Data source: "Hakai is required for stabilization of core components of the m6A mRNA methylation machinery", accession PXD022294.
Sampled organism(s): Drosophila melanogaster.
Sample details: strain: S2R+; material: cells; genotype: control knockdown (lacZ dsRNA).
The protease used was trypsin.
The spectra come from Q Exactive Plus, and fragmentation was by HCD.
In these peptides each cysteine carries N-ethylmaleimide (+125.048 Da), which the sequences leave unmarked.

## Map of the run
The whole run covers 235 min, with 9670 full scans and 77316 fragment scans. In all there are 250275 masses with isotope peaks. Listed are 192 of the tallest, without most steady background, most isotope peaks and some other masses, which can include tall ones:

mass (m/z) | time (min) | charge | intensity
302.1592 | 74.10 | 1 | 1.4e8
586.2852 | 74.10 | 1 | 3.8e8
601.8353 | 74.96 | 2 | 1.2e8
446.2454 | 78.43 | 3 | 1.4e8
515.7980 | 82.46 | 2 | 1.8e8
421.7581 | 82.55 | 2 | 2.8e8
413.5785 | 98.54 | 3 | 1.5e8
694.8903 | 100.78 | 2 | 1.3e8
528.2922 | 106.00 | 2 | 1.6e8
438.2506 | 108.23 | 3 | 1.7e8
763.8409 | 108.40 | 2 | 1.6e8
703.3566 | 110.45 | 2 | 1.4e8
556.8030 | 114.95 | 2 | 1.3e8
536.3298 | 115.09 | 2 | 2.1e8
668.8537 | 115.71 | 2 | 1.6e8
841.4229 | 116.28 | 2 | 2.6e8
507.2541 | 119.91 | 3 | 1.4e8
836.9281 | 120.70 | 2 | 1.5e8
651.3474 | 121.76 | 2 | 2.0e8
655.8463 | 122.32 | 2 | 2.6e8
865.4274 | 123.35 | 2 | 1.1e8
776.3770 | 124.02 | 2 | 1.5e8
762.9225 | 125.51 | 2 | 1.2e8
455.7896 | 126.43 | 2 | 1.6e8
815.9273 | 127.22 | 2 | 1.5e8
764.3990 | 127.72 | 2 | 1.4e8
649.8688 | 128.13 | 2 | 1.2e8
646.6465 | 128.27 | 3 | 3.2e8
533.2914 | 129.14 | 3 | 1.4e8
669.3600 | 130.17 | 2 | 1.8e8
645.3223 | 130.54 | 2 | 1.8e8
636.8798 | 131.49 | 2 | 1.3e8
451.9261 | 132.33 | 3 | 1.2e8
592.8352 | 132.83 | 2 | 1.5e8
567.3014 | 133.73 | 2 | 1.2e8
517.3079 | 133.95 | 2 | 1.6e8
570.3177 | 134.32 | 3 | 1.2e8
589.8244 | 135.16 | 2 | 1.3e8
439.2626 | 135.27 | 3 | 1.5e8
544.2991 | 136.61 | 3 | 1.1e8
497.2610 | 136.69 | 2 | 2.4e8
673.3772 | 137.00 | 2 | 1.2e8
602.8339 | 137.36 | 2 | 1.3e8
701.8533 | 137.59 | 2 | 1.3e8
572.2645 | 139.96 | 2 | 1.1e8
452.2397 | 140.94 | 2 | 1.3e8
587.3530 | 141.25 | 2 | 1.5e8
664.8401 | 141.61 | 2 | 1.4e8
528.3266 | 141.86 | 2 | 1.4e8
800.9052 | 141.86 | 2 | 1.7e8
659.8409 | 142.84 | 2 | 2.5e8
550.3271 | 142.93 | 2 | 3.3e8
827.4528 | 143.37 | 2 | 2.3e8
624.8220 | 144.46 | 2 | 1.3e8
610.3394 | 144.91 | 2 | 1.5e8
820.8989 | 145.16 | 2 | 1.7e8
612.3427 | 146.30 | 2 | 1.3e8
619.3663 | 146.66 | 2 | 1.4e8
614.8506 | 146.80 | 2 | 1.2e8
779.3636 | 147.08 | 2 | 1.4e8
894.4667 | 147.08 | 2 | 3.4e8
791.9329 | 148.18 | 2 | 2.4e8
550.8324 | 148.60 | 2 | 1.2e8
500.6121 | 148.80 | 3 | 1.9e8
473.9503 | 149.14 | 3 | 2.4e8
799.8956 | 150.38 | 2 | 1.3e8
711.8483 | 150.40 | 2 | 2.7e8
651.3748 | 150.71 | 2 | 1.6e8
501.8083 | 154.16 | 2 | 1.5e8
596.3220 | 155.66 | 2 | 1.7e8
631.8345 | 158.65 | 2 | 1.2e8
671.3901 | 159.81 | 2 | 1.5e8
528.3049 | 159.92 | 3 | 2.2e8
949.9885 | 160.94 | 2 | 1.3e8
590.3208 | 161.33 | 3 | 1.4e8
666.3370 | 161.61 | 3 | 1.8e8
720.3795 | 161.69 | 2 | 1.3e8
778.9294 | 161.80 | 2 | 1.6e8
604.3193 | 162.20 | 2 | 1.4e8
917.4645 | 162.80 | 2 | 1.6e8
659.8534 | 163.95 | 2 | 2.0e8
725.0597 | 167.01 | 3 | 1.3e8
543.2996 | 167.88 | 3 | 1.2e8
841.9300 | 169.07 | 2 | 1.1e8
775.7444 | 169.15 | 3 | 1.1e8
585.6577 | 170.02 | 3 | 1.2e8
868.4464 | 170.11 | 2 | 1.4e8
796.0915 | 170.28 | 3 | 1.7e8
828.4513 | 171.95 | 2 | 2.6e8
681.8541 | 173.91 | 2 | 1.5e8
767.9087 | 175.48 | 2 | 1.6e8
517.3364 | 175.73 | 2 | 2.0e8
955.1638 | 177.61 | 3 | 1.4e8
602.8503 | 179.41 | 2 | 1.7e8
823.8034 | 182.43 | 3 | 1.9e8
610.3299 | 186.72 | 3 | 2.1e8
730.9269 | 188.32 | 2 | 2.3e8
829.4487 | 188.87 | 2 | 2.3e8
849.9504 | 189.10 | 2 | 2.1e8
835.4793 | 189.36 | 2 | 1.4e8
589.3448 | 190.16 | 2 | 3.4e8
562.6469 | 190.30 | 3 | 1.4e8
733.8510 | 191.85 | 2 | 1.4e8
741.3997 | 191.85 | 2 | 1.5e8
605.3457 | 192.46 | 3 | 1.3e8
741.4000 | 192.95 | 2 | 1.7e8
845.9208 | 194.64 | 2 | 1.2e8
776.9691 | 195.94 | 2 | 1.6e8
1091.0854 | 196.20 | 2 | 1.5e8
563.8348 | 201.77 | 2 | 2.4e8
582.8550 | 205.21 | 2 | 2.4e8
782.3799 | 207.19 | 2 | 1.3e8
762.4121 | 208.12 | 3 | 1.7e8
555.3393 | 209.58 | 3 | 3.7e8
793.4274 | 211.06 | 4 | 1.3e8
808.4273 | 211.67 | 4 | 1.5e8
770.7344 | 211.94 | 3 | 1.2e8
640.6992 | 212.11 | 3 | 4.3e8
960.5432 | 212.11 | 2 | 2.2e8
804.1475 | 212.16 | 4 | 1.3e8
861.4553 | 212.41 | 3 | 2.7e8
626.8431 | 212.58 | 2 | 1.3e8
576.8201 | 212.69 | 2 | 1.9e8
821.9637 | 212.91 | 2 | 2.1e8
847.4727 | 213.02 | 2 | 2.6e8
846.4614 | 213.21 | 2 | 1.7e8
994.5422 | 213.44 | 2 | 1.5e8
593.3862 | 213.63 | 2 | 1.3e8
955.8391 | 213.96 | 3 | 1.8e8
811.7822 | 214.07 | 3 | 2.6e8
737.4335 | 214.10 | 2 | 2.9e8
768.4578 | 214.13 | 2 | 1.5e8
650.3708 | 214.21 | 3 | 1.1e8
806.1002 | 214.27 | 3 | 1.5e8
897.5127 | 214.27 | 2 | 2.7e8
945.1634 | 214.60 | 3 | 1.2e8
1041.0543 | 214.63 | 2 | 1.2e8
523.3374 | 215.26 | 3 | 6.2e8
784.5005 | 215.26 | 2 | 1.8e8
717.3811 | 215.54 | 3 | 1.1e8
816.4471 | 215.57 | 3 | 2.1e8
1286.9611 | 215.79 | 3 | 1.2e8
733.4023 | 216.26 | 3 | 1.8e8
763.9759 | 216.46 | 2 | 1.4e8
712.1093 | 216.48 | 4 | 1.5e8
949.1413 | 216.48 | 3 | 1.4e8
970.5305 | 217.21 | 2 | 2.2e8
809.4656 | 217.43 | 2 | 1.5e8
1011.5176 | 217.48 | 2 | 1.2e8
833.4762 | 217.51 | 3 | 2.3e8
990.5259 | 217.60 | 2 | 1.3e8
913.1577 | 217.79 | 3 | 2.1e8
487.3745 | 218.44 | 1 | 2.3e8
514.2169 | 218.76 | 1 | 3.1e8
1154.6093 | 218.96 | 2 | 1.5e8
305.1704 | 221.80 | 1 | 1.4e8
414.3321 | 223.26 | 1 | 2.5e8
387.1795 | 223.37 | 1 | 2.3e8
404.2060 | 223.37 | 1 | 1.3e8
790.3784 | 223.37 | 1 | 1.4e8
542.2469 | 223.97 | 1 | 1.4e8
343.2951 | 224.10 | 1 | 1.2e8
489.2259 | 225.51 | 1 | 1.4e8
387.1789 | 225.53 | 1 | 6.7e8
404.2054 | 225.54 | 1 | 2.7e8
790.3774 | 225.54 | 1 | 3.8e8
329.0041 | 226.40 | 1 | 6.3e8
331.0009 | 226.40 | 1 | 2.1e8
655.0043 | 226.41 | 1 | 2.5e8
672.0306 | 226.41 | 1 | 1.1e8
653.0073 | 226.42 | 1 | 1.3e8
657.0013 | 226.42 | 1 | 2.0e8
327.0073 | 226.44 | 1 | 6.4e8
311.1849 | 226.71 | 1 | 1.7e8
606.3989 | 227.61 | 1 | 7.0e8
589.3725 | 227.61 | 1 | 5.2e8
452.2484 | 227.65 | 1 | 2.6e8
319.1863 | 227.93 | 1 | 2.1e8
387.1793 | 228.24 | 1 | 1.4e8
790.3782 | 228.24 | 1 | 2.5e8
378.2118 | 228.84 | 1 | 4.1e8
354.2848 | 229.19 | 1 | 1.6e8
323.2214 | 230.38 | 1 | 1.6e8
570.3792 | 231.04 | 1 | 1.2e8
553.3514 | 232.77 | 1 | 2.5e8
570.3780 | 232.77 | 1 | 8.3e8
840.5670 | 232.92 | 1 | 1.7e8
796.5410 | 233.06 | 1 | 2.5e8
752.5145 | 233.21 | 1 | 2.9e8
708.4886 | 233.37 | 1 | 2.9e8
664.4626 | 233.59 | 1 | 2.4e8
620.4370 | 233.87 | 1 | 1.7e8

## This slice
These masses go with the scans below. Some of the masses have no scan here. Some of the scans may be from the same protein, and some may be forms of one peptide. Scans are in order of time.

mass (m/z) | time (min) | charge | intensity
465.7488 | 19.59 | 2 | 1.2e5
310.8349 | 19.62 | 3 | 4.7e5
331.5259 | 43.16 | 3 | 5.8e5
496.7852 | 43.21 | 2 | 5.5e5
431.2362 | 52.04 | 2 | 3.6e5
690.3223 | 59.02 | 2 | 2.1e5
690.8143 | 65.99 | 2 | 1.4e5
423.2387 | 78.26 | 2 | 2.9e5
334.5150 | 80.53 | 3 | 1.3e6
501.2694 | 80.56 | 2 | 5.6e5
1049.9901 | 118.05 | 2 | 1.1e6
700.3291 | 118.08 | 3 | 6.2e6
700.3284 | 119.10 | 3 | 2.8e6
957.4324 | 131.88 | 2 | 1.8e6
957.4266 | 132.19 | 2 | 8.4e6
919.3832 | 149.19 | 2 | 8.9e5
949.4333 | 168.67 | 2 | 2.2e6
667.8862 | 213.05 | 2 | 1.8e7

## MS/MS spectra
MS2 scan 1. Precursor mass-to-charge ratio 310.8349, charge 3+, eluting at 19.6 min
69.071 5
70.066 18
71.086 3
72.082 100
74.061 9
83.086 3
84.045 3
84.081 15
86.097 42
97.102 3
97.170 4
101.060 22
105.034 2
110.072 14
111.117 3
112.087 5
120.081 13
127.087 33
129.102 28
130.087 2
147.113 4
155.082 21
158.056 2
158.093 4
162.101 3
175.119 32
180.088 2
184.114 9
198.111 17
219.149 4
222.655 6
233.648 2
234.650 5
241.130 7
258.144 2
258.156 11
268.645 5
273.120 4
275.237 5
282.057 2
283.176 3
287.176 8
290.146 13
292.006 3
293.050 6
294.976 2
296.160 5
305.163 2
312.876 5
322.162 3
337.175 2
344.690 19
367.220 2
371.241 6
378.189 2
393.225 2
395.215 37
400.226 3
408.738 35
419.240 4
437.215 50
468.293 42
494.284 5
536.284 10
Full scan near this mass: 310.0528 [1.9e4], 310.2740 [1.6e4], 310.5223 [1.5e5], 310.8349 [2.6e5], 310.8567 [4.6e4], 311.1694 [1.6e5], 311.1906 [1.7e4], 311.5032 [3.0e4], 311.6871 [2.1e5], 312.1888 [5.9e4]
Fragment assignments:
imm V	72.08
a1	74.06
imm H	110.07
imm R-17	112.09
imm F	120.08
y1-17	158.09
y1	175.12
b3^2	198.11
b2-17	241.13
b2	258.16
y4^2	268.65
y2-17	273.12
y2	290.15
precursor-17^3	305.16
y5^2	337.18
a3	367.22
b3-17	378.19
b3	395.22
y3	437.22
b4	494.28
y4	536.28
First choice: TRHVFDR - 99%

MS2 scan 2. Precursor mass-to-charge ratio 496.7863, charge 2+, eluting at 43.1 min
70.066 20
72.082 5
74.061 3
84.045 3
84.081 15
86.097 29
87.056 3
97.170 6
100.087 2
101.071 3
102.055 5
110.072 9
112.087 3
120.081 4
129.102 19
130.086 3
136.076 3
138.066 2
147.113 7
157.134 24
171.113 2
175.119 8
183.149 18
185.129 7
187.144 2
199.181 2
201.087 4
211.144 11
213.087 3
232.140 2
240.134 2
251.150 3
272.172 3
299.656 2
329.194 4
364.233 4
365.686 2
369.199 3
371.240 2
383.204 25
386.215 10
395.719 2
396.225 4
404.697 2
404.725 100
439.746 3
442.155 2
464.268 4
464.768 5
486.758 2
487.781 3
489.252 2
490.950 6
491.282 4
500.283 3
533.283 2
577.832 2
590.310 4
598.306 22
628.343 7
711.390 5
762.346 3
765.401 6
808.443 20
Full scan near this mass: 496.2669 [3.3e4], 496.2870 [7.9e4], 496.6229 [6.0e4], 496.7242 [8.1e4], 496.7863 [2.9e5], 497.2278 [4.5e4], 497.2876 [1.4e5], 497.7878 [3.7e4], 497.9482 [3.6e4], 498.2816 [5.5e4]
Fragment assignments:
imm P	70.07
imm T	74.06
imm Q-17	84.05
imm L/I	86.10
imm Q	101.07
imm H	110.07
imm R-17	112.09
a2	157.13
y1	175.12
int LP-28	183.15
b2	185.13
int LP	211.14
y2	232.14
y5^2	299.66
y3	369.20
y7-18^2	395.72
y7^2	404.73
precursor-18^2	487.78
y5	598.31
y6	711.39
y7	808.44
First choice: ALPITQHGR - 99%

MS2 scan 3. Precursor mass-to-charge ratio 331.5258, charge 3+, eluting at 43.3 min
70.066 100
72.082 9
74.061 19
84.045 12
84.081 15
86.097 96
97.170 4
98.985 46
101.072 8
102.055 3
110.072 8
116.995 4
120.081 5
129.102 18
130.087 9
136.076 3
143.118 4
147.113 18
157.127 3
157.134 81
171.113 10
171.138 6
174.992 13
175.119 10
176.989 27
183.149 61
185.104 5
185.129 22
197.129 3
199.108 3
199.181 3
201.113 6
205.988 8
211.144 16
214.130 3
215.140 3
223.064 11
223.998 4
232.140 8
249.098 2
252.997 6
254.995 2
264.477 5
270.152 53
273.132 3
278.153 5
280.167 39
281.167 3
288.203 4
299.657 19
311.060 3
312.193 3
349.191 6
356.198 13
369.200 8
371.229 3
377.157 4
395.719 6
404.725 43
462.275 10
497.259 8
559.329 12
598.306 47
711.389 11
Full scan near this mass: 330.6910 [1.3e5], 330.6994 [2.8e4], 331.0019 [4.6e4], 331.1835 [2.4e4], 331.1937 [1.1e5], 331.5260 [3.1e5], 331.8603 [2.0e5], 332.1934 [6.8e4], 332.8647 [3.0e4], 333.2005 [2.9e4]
Same neutral mass as scan 2, in a different charge state and at about the same time. Shared peaks include scan 2's b2, y1, y2, y3, y5, y5^2, y6 and y7^2.
Fragment assignments:
imm P	70.07
imm T	74.06
imm Q-17	84.05
imm L/I	86.10
imm Q	101.07
imm H	110.07
a2	157.13
y1	175.12
int LP-28	183.15
y3^2	185.10
b2	185.13
int IT-18	197.13
int LP	211.14
y2-18	214.13
int IT	215.14
y2	232.14
y7^3	270.15
y5^2	299.66
int PIT	312.19
y6^2	356.20
y3	369.20
y7-18^2	395.72
y7^2	404.73
y4	497.26
y5	598.31
y6	711.39
First choice: ALPITQHGR - 99%

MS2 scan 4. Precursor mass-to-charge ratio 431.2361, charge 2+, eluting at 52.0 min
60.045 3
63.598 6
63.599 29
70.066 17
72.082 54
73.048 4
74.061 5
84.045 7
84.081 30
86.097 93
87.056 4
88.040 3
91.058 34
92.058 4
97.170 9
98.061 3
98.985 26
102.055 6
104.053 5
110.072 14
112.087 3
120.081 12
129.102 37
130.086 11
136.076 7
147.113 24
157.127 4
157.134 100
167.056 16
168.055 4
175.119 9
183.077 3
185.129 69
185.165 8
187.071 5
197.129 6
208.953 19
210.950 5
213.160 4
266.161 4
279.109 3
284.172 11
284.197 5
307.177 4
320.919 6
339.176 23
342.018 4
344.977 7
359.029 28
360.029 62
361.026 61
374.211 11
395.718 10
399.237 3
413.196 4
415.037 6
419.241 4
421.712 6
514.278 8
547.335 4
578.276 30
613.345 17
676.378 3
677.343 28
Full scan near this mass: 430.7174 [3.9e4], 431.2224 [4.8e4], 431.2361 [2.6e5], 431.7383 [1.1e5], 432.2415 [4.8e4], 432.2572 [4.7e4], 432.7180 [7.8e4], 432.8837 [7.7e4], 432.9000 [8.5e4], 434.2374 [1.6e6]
Fragment assignments:
imm V	72.08
imm K-17	84.08
imm L/I	86.10
imm M	104.05
imm H	110.07
imm F	120.08
y1-18	129.10
y1-17	130.09
y1	147.11
a2	157.13
b2	185.13
int LV-28	185.17
int LV	213.16
y2-18	266.16
y2	284.17
b3	284.20
y5-64^2	307.18
y5^2	339.18
y6^2	395.72
precursor-64^2	399.24
y3-18	413.20
y4-64	514.28
y4	578.28
y5-64	613.35
y5	677.34
First choice: ALVFM[Oxidation]HK - 98%

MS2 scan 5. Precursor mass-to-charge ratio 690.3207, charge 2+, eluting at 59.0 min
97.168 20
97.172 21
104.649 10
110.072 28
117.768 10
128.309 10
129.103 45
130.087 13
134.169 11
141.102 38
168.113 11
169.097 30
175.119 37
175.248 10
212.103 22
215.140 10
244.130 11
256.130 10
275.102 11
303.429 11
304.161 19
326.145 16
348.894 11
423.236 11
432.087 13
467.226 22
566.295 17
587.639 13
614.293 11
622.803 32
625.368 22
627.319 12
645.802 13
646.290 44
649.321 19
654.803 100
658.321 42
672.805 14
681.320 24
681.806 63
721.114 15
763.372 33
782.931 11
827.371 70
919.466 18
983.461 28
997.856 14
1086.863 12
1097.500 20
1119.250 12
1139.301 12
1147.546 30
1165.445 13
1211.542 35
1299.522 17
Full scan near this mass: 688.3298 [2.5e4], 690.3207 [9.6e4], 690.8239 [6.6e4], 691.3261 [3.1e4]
Fragment assignments:
a2	141.10
b2	169.10
y1	175.12
int PN	212.10
y2	304.16
int PNN	326.15
y3	467.23
y4	566.30
y11-64^2	622.80
y11-18^2	645.80
y11-17^2	646.29
y11^2	654.80
precursor-64^2	658.32
precursor-18^2	681.32
precursor-17^2	681.81
y6-64	763.37
y6	827.37
y8-64	919.47
y8	983.46
y9	1097.50
y10-64	1147.55
y10	1211.54
First choice: APNNGVNM[Oxidation]VYER - 99%

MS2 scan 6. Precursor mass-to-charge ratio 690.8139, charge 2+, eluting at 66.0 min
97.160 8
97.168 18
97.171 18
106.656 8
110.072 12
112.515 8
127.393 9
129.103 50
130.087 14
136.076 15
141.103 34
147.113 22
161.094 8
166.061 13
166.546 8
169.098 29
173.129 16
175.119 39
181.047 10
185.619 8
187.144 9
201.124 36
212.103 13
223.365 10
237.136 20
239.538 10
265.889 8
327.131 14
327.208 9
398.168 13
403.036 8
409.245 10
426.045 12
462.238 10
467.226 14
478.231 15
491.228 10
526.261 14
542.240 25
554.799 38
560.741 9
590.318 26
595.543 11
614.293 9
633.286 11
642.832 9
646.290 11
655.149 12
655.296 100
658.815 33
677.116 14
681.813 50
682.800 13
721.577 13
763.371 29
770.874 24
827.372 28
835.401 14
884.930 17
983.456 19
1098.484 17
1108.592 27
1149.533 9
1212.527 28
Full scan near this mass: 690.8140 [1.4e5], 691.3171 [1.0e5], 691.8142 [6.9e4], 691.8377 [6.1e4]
Against scan 5, the neutral mass is about 0.99 Da heavier. The peaks in common include scan 5's b2, y1, y3, y6 and y8. Moved by the same mass, divided by the ion's charge: scan 5's y9 to 1098.48, y10 to 1212.53, y11^2 to 655.30.
Fragment assignments:
imm Y	136.08
a2	141.10
b2	169.10
y1	175.12
int PNN[Deamidated]	327.13
b4	398.17
y3	467.23
y11-18^2	646.29
y11^2	655.30
precursor-64^2	658.82
precursor-18^2	681.81
y6-64	763.37
y6	827.37
y8	983.46
y9	1098.48
y10	1212.53
First choice: APNN[Deamidated]GVNM[Oxidation]VYER - 98%

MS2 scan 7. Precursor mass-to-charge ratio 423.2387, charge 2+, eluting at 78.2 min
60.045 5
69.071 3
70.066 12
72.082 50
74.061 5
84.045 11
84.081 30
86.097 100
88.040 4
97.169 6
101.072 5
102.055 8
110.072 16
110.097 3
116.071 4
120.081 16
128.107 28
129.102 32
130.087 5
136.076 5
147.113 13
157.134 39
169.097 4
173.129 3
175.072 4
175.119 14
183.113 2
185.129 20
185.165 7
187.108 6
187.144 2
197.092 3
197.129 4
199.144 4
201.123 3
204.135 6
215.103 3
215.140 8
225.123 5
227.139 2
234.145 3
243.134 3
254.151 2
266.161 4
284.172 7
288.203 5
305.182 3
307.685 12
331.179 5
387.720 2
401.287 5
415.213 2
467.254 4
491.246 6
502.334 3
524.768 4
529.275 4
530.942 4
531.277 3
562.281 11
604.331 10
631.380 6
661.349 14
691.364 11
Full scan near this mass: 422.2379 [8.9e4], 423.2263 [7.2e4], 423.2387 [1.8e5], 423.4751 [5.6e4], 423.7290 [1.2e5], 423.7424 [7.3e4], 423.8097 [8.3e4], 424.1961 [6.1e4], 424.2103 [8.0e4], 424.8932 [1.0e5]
Against scan 4, the neutral mass is about 15.99 Da lighter. Recurring here: that scan's b2, y1 and y2. Shifted by that mass, divided by the ion's charge: that scan's y4 to 562.28, y5 to 661.35, y5^2 to 331.18, y6^2 to 387.72.
Fragment assignments:
imm V	72.08
imm K-17	84.08
imm L/I	86.10
imm H	110.07
imm F	120.08
y1-18	129.10
y1-17	130.09
y1	147.11
a2	157.13
b2	185.13
y2-18	266.16
y2	284.17
y5^2	331.18
y6^2	387.72
y3	415.21
y4	562.28
y5	661.35
First choice: ALVFMHK - 99%

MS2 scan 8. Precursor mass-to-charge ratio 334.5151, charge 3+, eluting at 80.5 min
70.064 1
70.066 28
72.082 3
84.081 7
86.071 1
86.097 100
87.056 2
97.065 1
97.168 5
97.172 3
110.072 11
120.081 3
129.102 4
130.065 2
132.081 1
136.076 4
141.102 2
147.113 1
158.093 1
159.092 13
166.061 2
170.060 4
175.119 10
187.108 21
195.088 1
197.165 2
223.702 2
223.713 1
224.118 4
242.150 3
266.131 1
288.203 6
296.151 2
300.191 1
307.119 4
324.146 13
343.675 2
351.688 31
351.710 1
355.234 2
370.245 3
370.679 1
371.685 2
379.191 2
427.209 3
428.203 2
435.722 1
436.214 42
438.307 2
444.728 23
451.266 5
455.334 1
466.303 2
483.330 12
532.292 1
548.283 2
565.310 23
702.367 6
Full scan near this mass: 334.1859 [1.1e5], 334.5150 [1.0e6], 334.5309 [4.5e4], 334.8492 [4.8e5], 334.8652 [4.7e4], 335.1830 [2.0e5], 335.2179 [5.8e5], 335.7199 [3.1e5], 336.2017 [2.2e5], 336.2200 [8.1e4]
Fragment assignments:
imm L/I	86.10
imm N	87.06
imm H	110.07
imm Y	136.08
y1-17	158.09
imm W	159.09
y1	175.12
y2	288.20
int WH-28	296.15
int WH	324.15
y5^2	351.69
y6-17^2	436.21
y6^2	444.73
y3	451.27
y4-17	548.28
y4	565.31
y5	702.37
First choice: IWHNYLR - 99%

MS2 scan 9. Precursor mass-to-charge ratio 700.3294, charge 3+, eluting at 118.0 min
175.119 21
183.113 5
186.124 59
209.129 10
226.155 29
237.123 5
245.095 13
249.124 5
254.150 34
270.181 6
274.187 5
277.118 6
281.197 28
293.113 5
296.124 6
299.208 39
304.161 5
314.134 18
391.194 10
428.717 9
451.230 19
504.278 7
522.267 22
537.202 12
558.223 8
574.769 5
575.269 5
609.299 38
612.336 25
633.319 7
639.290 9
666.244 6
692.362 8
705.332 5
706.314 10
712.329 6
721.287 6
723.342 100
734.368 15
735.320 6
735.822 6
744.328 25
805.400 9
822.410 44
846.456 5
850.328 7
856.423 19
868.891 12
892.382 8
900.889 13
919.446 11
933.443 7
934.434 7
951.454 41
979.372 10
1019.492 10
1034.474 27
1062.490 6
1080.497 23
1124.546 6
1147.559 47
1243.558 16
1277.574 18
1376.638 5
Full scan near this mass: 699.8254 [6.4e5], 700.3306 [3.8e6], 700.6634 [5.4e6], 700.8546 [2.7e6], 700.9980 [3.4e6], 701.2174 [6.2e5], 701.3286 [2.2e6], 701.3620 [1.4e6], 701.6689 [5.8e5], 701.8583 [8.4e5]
Fragment assignments:
y1	175.12
b2	186.12
int PM[Oxidation]	245.10
int FE-28	249.12
int FE	277.12
b3-18	281.20
int YE	293.11
int PTD-18	296.12
b3	299.21
y2	304.16
int PTD	314.13
b8^2	428.72
y3	451.23
y4	522.27
int PM[Oxidation]YE	537.20
int PTDPM[Oxidation]	558.22
b10^2	574.77
b10^2 13C	575.27
y5	609.30
b6	612.34
b11^2	639.29
int PM[Oxidation]YEE	666.24
b7-17	692.36
y6-18	705.33
y6-17	706.31
y12-64^2	712.33
int PTDPM[Oxidation]Y	721.29
y6	723.34
y12-18^2	735.32
y12-18^2 13C	735.82
y12^2	744.33
y7	822.41
b8	856.42
y15-64^2	868.89
y15-17^2	892.38
y15^2	900.89
y8-18	933.44
y8-17	934.43
y8	951.45
b9	1019.49
y9-18	1062.49
y9	1080.50
y10	1243.56
b11	1277.57
b12	1376.64
First choice: GKIPTDPM[Oxidation]YEEVNSAFER - 99%

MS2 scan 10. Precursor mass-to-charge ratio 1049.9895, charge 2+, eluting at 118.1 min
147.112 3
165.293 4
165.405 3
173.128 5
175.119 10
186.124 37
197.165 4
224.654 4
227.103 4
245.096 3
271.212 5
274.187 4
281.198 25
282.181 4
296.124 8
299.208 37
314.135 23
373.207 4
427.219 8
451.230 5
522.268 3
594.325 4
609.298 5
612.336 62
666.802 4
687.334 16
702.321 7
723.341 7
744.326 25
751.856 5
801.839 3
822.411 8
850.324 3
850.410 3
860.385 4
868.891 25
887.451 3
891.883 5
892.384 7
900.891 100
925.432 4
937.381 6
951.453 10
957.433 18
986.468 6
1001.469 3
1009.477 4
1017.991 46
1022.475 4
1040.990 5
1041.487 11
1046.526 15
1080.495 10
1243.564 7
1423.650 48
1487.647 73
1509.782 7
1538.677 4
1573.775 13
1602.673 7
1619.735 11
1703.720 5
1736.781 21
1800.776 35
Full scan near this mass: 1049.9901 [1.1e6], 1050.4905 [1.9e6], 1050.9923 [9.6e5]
The same neutral mass as scan 9, at another charge and at about the same time. Shared peaks include scan 9's y5, y6, y7, y8, y9, y10, y12^2 and y15^2.
Fragment assignments:
y1	175.12
b2	186.12
int PM[Oxidation]	245.10
a3	271.21
b3-18	281.20
b3-17	282.18
int PTD-18	296.12
b3	299.21
int PTD	314.14
int IPTD	427.22
y3	451.23
y4	522.27
b6-18	594.33
y5	609.30
b6	612.34
y6	723.34
y12^2	744.33
y13^2	801.84
y7	822.41
y15-64^2	868.89
y15-18^2	891.88
y15-17^2	892.38
y15^2	900.89
y16-64^2	925.43
y8	951.45
y16^2	957.43
b9-18	1001.47
precursor-64^2	1017.99
precursor-18^2	1040.99
precursor-17^2	1041.49
y9	1080.50
y10	1243.56
y12-64	1423.65
y12	1487.65
y13-64	1538.68
y13	1602.67
y14	1703.72
y15-64	1736.78
y15	1800.78
First choice: GKIPTDPM[Oxidation]YEEVNSAFER - 99%

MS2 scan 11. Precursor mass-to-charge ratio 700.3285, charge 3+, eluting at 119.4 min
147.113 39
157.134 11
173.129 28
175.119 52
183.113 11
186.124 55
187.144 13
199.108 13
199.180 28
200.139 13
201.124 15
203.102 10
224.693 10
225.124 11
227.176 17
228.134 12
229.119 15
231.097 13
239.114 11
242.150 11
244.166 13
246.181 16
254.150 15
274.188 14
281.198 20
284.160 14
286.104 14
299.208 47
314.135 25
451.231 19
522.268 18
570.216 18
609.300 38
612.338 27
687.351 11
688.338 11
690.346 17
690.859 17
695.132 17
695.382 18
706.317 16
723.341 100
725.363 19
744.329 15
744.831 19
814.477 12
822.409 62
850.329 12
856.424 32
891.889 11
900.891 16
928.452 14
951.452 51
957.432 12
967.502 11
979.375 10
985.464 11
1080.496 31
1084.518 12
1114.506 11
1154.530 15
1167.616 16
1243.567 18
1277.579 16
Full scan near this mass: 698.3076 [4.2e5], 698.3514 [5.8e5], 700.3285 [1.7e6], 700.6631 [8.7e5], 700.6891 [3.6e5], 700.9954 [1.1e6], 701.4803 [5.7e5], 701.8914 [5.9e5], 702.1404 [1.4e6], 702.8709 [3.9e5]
Same neutral mass as scan 10, at another charge. Recurring here: that scan's y6, y7, y8, y9, y10, y12^2, y15^2 and y16^2.
Fragment assignments:
y1	175.12
b2	186.12
int PT	199.11
int EV-28	201.12
int EV	229.12
b3-18	281.20
b3	299.21
int PTD	314.14
y3	451.23
y4	522.27
y5	609.30
b6	612.34
y6-17	706.32
y6	723.34
y12^2	744.33
y12^2 13C	744.83
y7	822.41
b8	856.42
y15-18^2	891.89
y15^2	900.89
y8	951.45
y16^2	957.43
y9	1080.50
y10	1243.57
b11	1277.58
First choice: GKIPTDPM[Oxidation]YEEVNSAFER - 99%

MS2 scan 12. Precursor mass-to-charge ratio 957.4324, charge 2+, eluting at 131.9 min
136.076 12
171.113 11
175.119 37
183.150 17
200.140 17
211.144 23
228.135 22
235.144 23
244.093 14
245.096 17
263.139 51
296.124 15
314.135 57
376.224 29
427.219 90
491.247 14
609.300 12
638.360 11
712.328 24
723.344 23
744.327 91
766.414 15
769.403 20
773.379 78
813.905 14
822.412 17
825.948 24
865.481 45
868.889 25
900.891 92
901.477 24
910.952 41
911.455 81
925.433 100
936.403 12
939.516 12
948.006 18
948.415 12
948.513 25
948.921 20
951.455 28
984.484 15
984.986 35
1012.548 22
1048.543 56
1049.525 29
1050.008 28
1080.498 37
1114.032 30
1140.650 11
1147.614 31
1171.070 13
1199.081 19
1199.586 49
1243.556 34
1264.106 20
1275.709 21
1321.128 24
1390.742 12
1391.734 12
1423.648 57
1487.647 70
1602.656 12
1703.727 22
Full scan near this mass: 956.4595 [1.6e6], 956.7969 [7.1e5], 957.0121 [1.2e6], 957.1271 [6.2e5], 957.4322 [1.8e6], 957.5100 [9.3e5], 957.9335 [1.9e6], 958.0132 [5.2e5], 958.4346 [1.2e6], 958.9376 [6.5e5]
Compared with scan 11, this peptide measures about 185.11 Da lighter. Shared peaks include scan 11's y5, y6, y7, y8, y9, y10, y12^2 and y15^2. Shifted by that mass: scan 11's b6 to 427.22 (b4 here).
Fragment assignments:
imm Y	136.08
y1	175.12
a2	183.15
b2	211.14
int PTD-18	296.12
int PTD	314.14
b4	427.22
y5	609.30
y12-64^2	712.33
y6	723.34
y12^2	744.33
y7	822.41
y15-64^2	868.89
y15^2	900.89
precursor-64^2	925.43
precursor-17^2	948.92
y8	951.46
y9	1080.50
y10	1243.56
y12-64	1423.65
y12	1487.65
y14	1703.73
First choice: IPTDPM[Oxidation]YEEVNSAFER - 99%
Apparently also in the isolation window: VYLFDKVFKPNASQEK (2+, m/z 957.01): b2 263.14, b3 376.22, y4 491.25, b6 766.41, y7 773.38, b7 865.48, y8 901.48, b8 1012.55, y9 1048.54, b9 1140.65, y10 1147.61, y11 1275.71, y12 1390.74

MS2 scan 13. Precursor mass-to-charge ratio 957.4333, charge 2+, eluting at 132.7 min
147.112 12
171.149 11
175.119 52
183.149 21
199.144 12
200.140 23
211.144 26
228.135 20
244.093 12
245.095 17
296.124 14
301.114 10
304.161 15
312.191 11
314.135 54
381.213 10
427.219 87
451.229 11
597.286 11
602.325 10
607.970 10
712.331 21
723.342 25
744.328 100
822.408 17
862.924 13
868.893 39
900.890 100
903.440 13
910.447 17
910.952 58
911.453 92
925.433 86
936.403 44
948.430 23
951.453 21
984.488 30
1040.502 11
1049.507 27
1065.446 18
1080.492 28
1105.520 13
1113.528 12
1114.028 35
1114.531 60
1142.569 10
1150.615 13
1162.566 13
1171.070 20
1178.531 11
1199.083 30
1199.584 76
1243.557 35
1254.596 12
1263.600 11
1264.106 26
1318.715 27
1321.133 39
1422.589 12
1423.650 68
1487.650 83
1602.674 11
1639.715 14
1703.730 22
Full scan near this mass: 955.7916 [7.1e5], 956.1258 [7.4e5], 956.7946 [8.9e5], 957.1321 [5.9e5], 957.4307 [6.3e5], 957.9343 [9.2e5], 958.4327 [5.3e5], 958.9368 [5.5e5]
Same precursor as scan 12. Recurring here: that scan's y7, y8, y9, y10, y12, y12^2, y14 and y15^2.
Fragment assignments:
y1	175.12
a2	183.15
b2	211.14
int PTD-18	296.12
y2	304.16
b3	312.19
int PTD	314.14
b4	427.22
y3	451.23
y12-64^2	712.33
y6	723.34
y12^2	744.33
y7	822.41
y15-64^2	868.89
y15^2	900.89
precursor-64^2	925.43
precursor-18^2	948.43
y8	951.45
y9	1080.49
y10	1243.56
y12-64	1423.65
y12	1487.65
y13	1602.67
y14-64	1639.72
y14	1703.73
First choice: IPTDPM[Oxidation]YEEVNSAFER - 99%

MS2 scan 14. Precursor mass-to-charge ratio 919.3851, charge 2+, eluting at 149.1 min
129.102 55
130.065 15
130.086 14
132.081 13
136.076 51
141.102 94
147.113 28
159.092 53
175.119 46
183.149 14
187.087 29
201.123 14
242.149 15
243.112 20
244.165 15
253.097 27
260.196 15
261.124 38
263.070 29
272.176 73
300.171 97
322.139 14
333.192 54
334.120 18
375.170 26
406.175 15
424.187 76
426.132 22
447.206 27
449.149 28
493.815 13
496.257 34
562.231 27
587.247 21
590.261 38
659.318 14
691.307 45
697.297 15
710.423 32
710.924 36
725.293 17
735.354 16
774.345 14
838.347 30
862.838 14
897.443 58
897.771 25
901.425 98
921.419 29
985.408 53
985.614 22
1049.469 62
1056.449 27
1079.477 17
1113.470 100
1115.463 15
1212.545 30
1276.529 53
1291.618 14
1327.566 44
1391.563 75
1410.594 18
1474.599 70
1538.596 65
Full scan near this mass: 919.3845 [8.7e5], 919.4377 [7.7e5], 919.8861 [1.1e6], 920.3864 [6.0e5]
Fragment assignments:
y1-18	129.10
y1-17	130.09
imm Y	136.08
y1	147.11
imm W	159.09
int M[Oxidation]D	263.07
a2	272.18
b2	300.17
int WM[Oxidation]	334.12
y2	375.17
int M[Oxidation]DY	426.13
b3	447.21
int WM[Oxidation]D	449.15
b4	562.23
y4	590.26
y5	691.31
a5	697.30
b5	725.29
y6-64	774.35
y6	838.35
y13^2	862.84
y7-64	921.42
y7	985.41
y9-64	1049.47
y8	1056.45
y9	1113.47
y10	1276.53
y11-64	1327.57
y11	1391.56
y12-64	1474.60
y12	1538.60
First choice: IWM[Oxidation]DYGAFM[Oxidation]TSQCK - 99%

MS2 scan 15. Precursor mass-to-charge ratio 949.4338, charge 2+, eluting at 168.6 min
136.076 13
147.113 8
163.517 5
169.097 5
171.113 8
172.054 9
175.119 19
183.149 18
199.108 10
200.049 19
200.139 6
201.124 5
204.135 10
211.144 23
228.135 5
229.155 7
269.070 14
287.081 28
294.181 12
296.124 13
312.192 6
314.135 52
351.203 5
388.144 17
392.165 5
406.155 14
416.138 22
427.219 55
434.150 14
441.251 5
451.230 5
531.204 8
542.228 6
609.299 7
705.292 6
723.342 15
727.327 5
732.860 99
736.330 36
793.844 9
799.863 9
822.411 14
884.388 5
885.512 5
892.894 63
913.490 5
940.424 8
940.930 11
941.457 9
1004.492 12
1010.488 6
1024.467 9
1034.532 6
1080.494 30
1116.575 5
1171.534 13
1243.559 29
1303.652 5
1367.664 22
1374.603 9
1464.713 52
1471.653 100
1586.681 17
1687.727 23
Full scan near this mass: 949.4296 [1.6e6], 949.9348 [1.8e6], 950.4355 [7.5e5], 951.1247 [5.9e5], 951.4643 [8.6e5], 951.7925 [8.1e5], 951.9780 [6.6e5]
Compared with scan 12, the neutral mass is about 16.00 Da lighter. The peaks in common include scan 12's b2, b4, y1, y5, y6, y7, y9 and y10. Moved by the same mass, divided by the ion's charge: that scan's y12 to 1471.65, y12^2 to 736.33, y14 to 1687.73, y15^2 to 892.89.
Fragment assignments:
imm Y	136.08
int PT-28	171.11
y1	175.12
a2	183.15
int PT	199.11
b2	211.14
b3-18	294.18
int PTD-18	296.12
b3	312.19
int PTD	314.14
int PMY	392.17
b4	427.22
y3	451.23
int PTDPM	542.23
y5	609.30
int PTDPMY	705.29
y6	723.34
y12-18^2	727.33
y12^2	736.33
y13^2	793.84
y7	822.41
y15-17^2	884.39
y15^2	892.89
precursor-18^2	940.42
precursor-17^2	940.93
y9	1080.49
y10	1243.56
y11	1374.60
y12	1471.65
y13	1586.68
y14	1687.73
First choice: IPTDPMYEEVNSAFER - 99%

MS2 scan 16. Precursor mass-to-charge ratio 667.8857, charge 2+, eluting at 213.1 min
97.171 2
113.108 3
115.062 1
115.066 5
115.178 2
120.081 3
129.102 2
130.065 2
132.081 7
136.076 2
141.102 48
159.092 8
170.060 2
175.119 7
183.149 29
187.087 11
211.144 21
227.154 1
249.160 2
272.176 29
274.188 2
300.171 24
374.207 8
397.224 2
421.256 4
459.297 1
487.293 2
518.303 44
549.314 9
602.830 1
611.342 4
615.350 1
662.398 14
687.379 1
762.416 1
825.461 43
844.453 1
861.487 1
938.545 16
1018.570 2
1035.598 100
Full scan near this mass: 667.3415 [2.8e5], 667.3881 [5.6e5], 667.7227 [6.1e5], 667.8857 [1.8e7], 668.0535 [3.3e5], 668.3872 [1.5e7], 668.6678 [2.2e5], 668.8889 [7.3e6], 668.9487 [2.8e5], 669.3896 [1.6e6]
Fragment assignments:
imm F	120.08
imm Y	136.08
imm W	159.09
y1	175.12
int PL-28	183.15
int PL	211.14
a2	272.18
y2	274.19
b2	300.17
int PLY	374.21
b3	397.22
y3	421.26
int PLYL	487.29
y8^2	518.30
y4	549.31
y9-17^2	602.83
y9^2	611.34
int PLYLQ	615.35
y5	662.40
int PLYLQF	762.42
y6	825.46
y7	938.55
y8-17	1018.57
y8	1035.60
First choice: IWPLYLQFVR - 99%

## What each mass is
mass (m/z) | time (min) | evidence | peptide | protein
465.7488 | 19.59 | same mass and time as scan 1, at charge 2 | TRHVFDR | fand
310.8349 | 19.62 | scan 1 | TRHVFDR | fand
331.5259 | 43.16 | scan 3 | ALPITQHGR | fand
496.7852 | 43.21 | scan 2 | ALPITQHGR | fand
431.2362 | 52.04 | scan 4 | ALVFM[Oxidation]HK | fand
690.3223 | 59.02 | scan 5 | APNNGVNM[Oxidation]VYER | fand
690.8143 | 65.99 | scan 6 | APNN[Deamidated]GVNM[Oxidation]VYER | fand
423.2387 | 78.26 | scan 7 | ALVFMHK | fand
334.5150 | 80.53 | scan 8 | IWHNYLR | fand
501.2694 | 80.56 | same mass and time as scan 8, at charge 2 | IWHNYLR | fand
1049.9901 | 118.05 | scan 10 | GKIPTDPM[Oxidation]YEEVNSAFER | fand
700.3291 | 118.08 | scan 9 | GKIPTDPM[Oxidation]YEEVNSAFER | fand
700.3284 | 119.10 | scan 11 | GKIPTDPM[Oxidation]YEEVNSAFER | fand
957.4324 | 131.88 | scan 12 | IPTDPM[Oxidation]YEEVNSAFER | fand
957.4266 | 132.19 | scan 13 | IPTDPM[Oxidation]YEEVNSAFER | fand
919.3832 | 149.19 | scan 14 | IWM[Oxidation]DYGAFM[Oxidation]TSQCK | fand
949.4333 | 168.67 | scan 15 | IPTDPMYEEVNSAFER | fand
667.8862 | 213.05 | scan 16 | IWPLYLQFVR | fand

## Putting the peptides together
- Scans 1, 2, 3, 4, 5, 6, 7, 8, 9, 10, 11, 12, 13, 14, 15 and 16: 9 peptides of Pre-mRNA-splicing factor syf1 homolog (fand, A1Z9G2). These scans cover residues 46-57, 68-74, 82-106, 110-123, 127-133 and 137-155 of its 883 residues.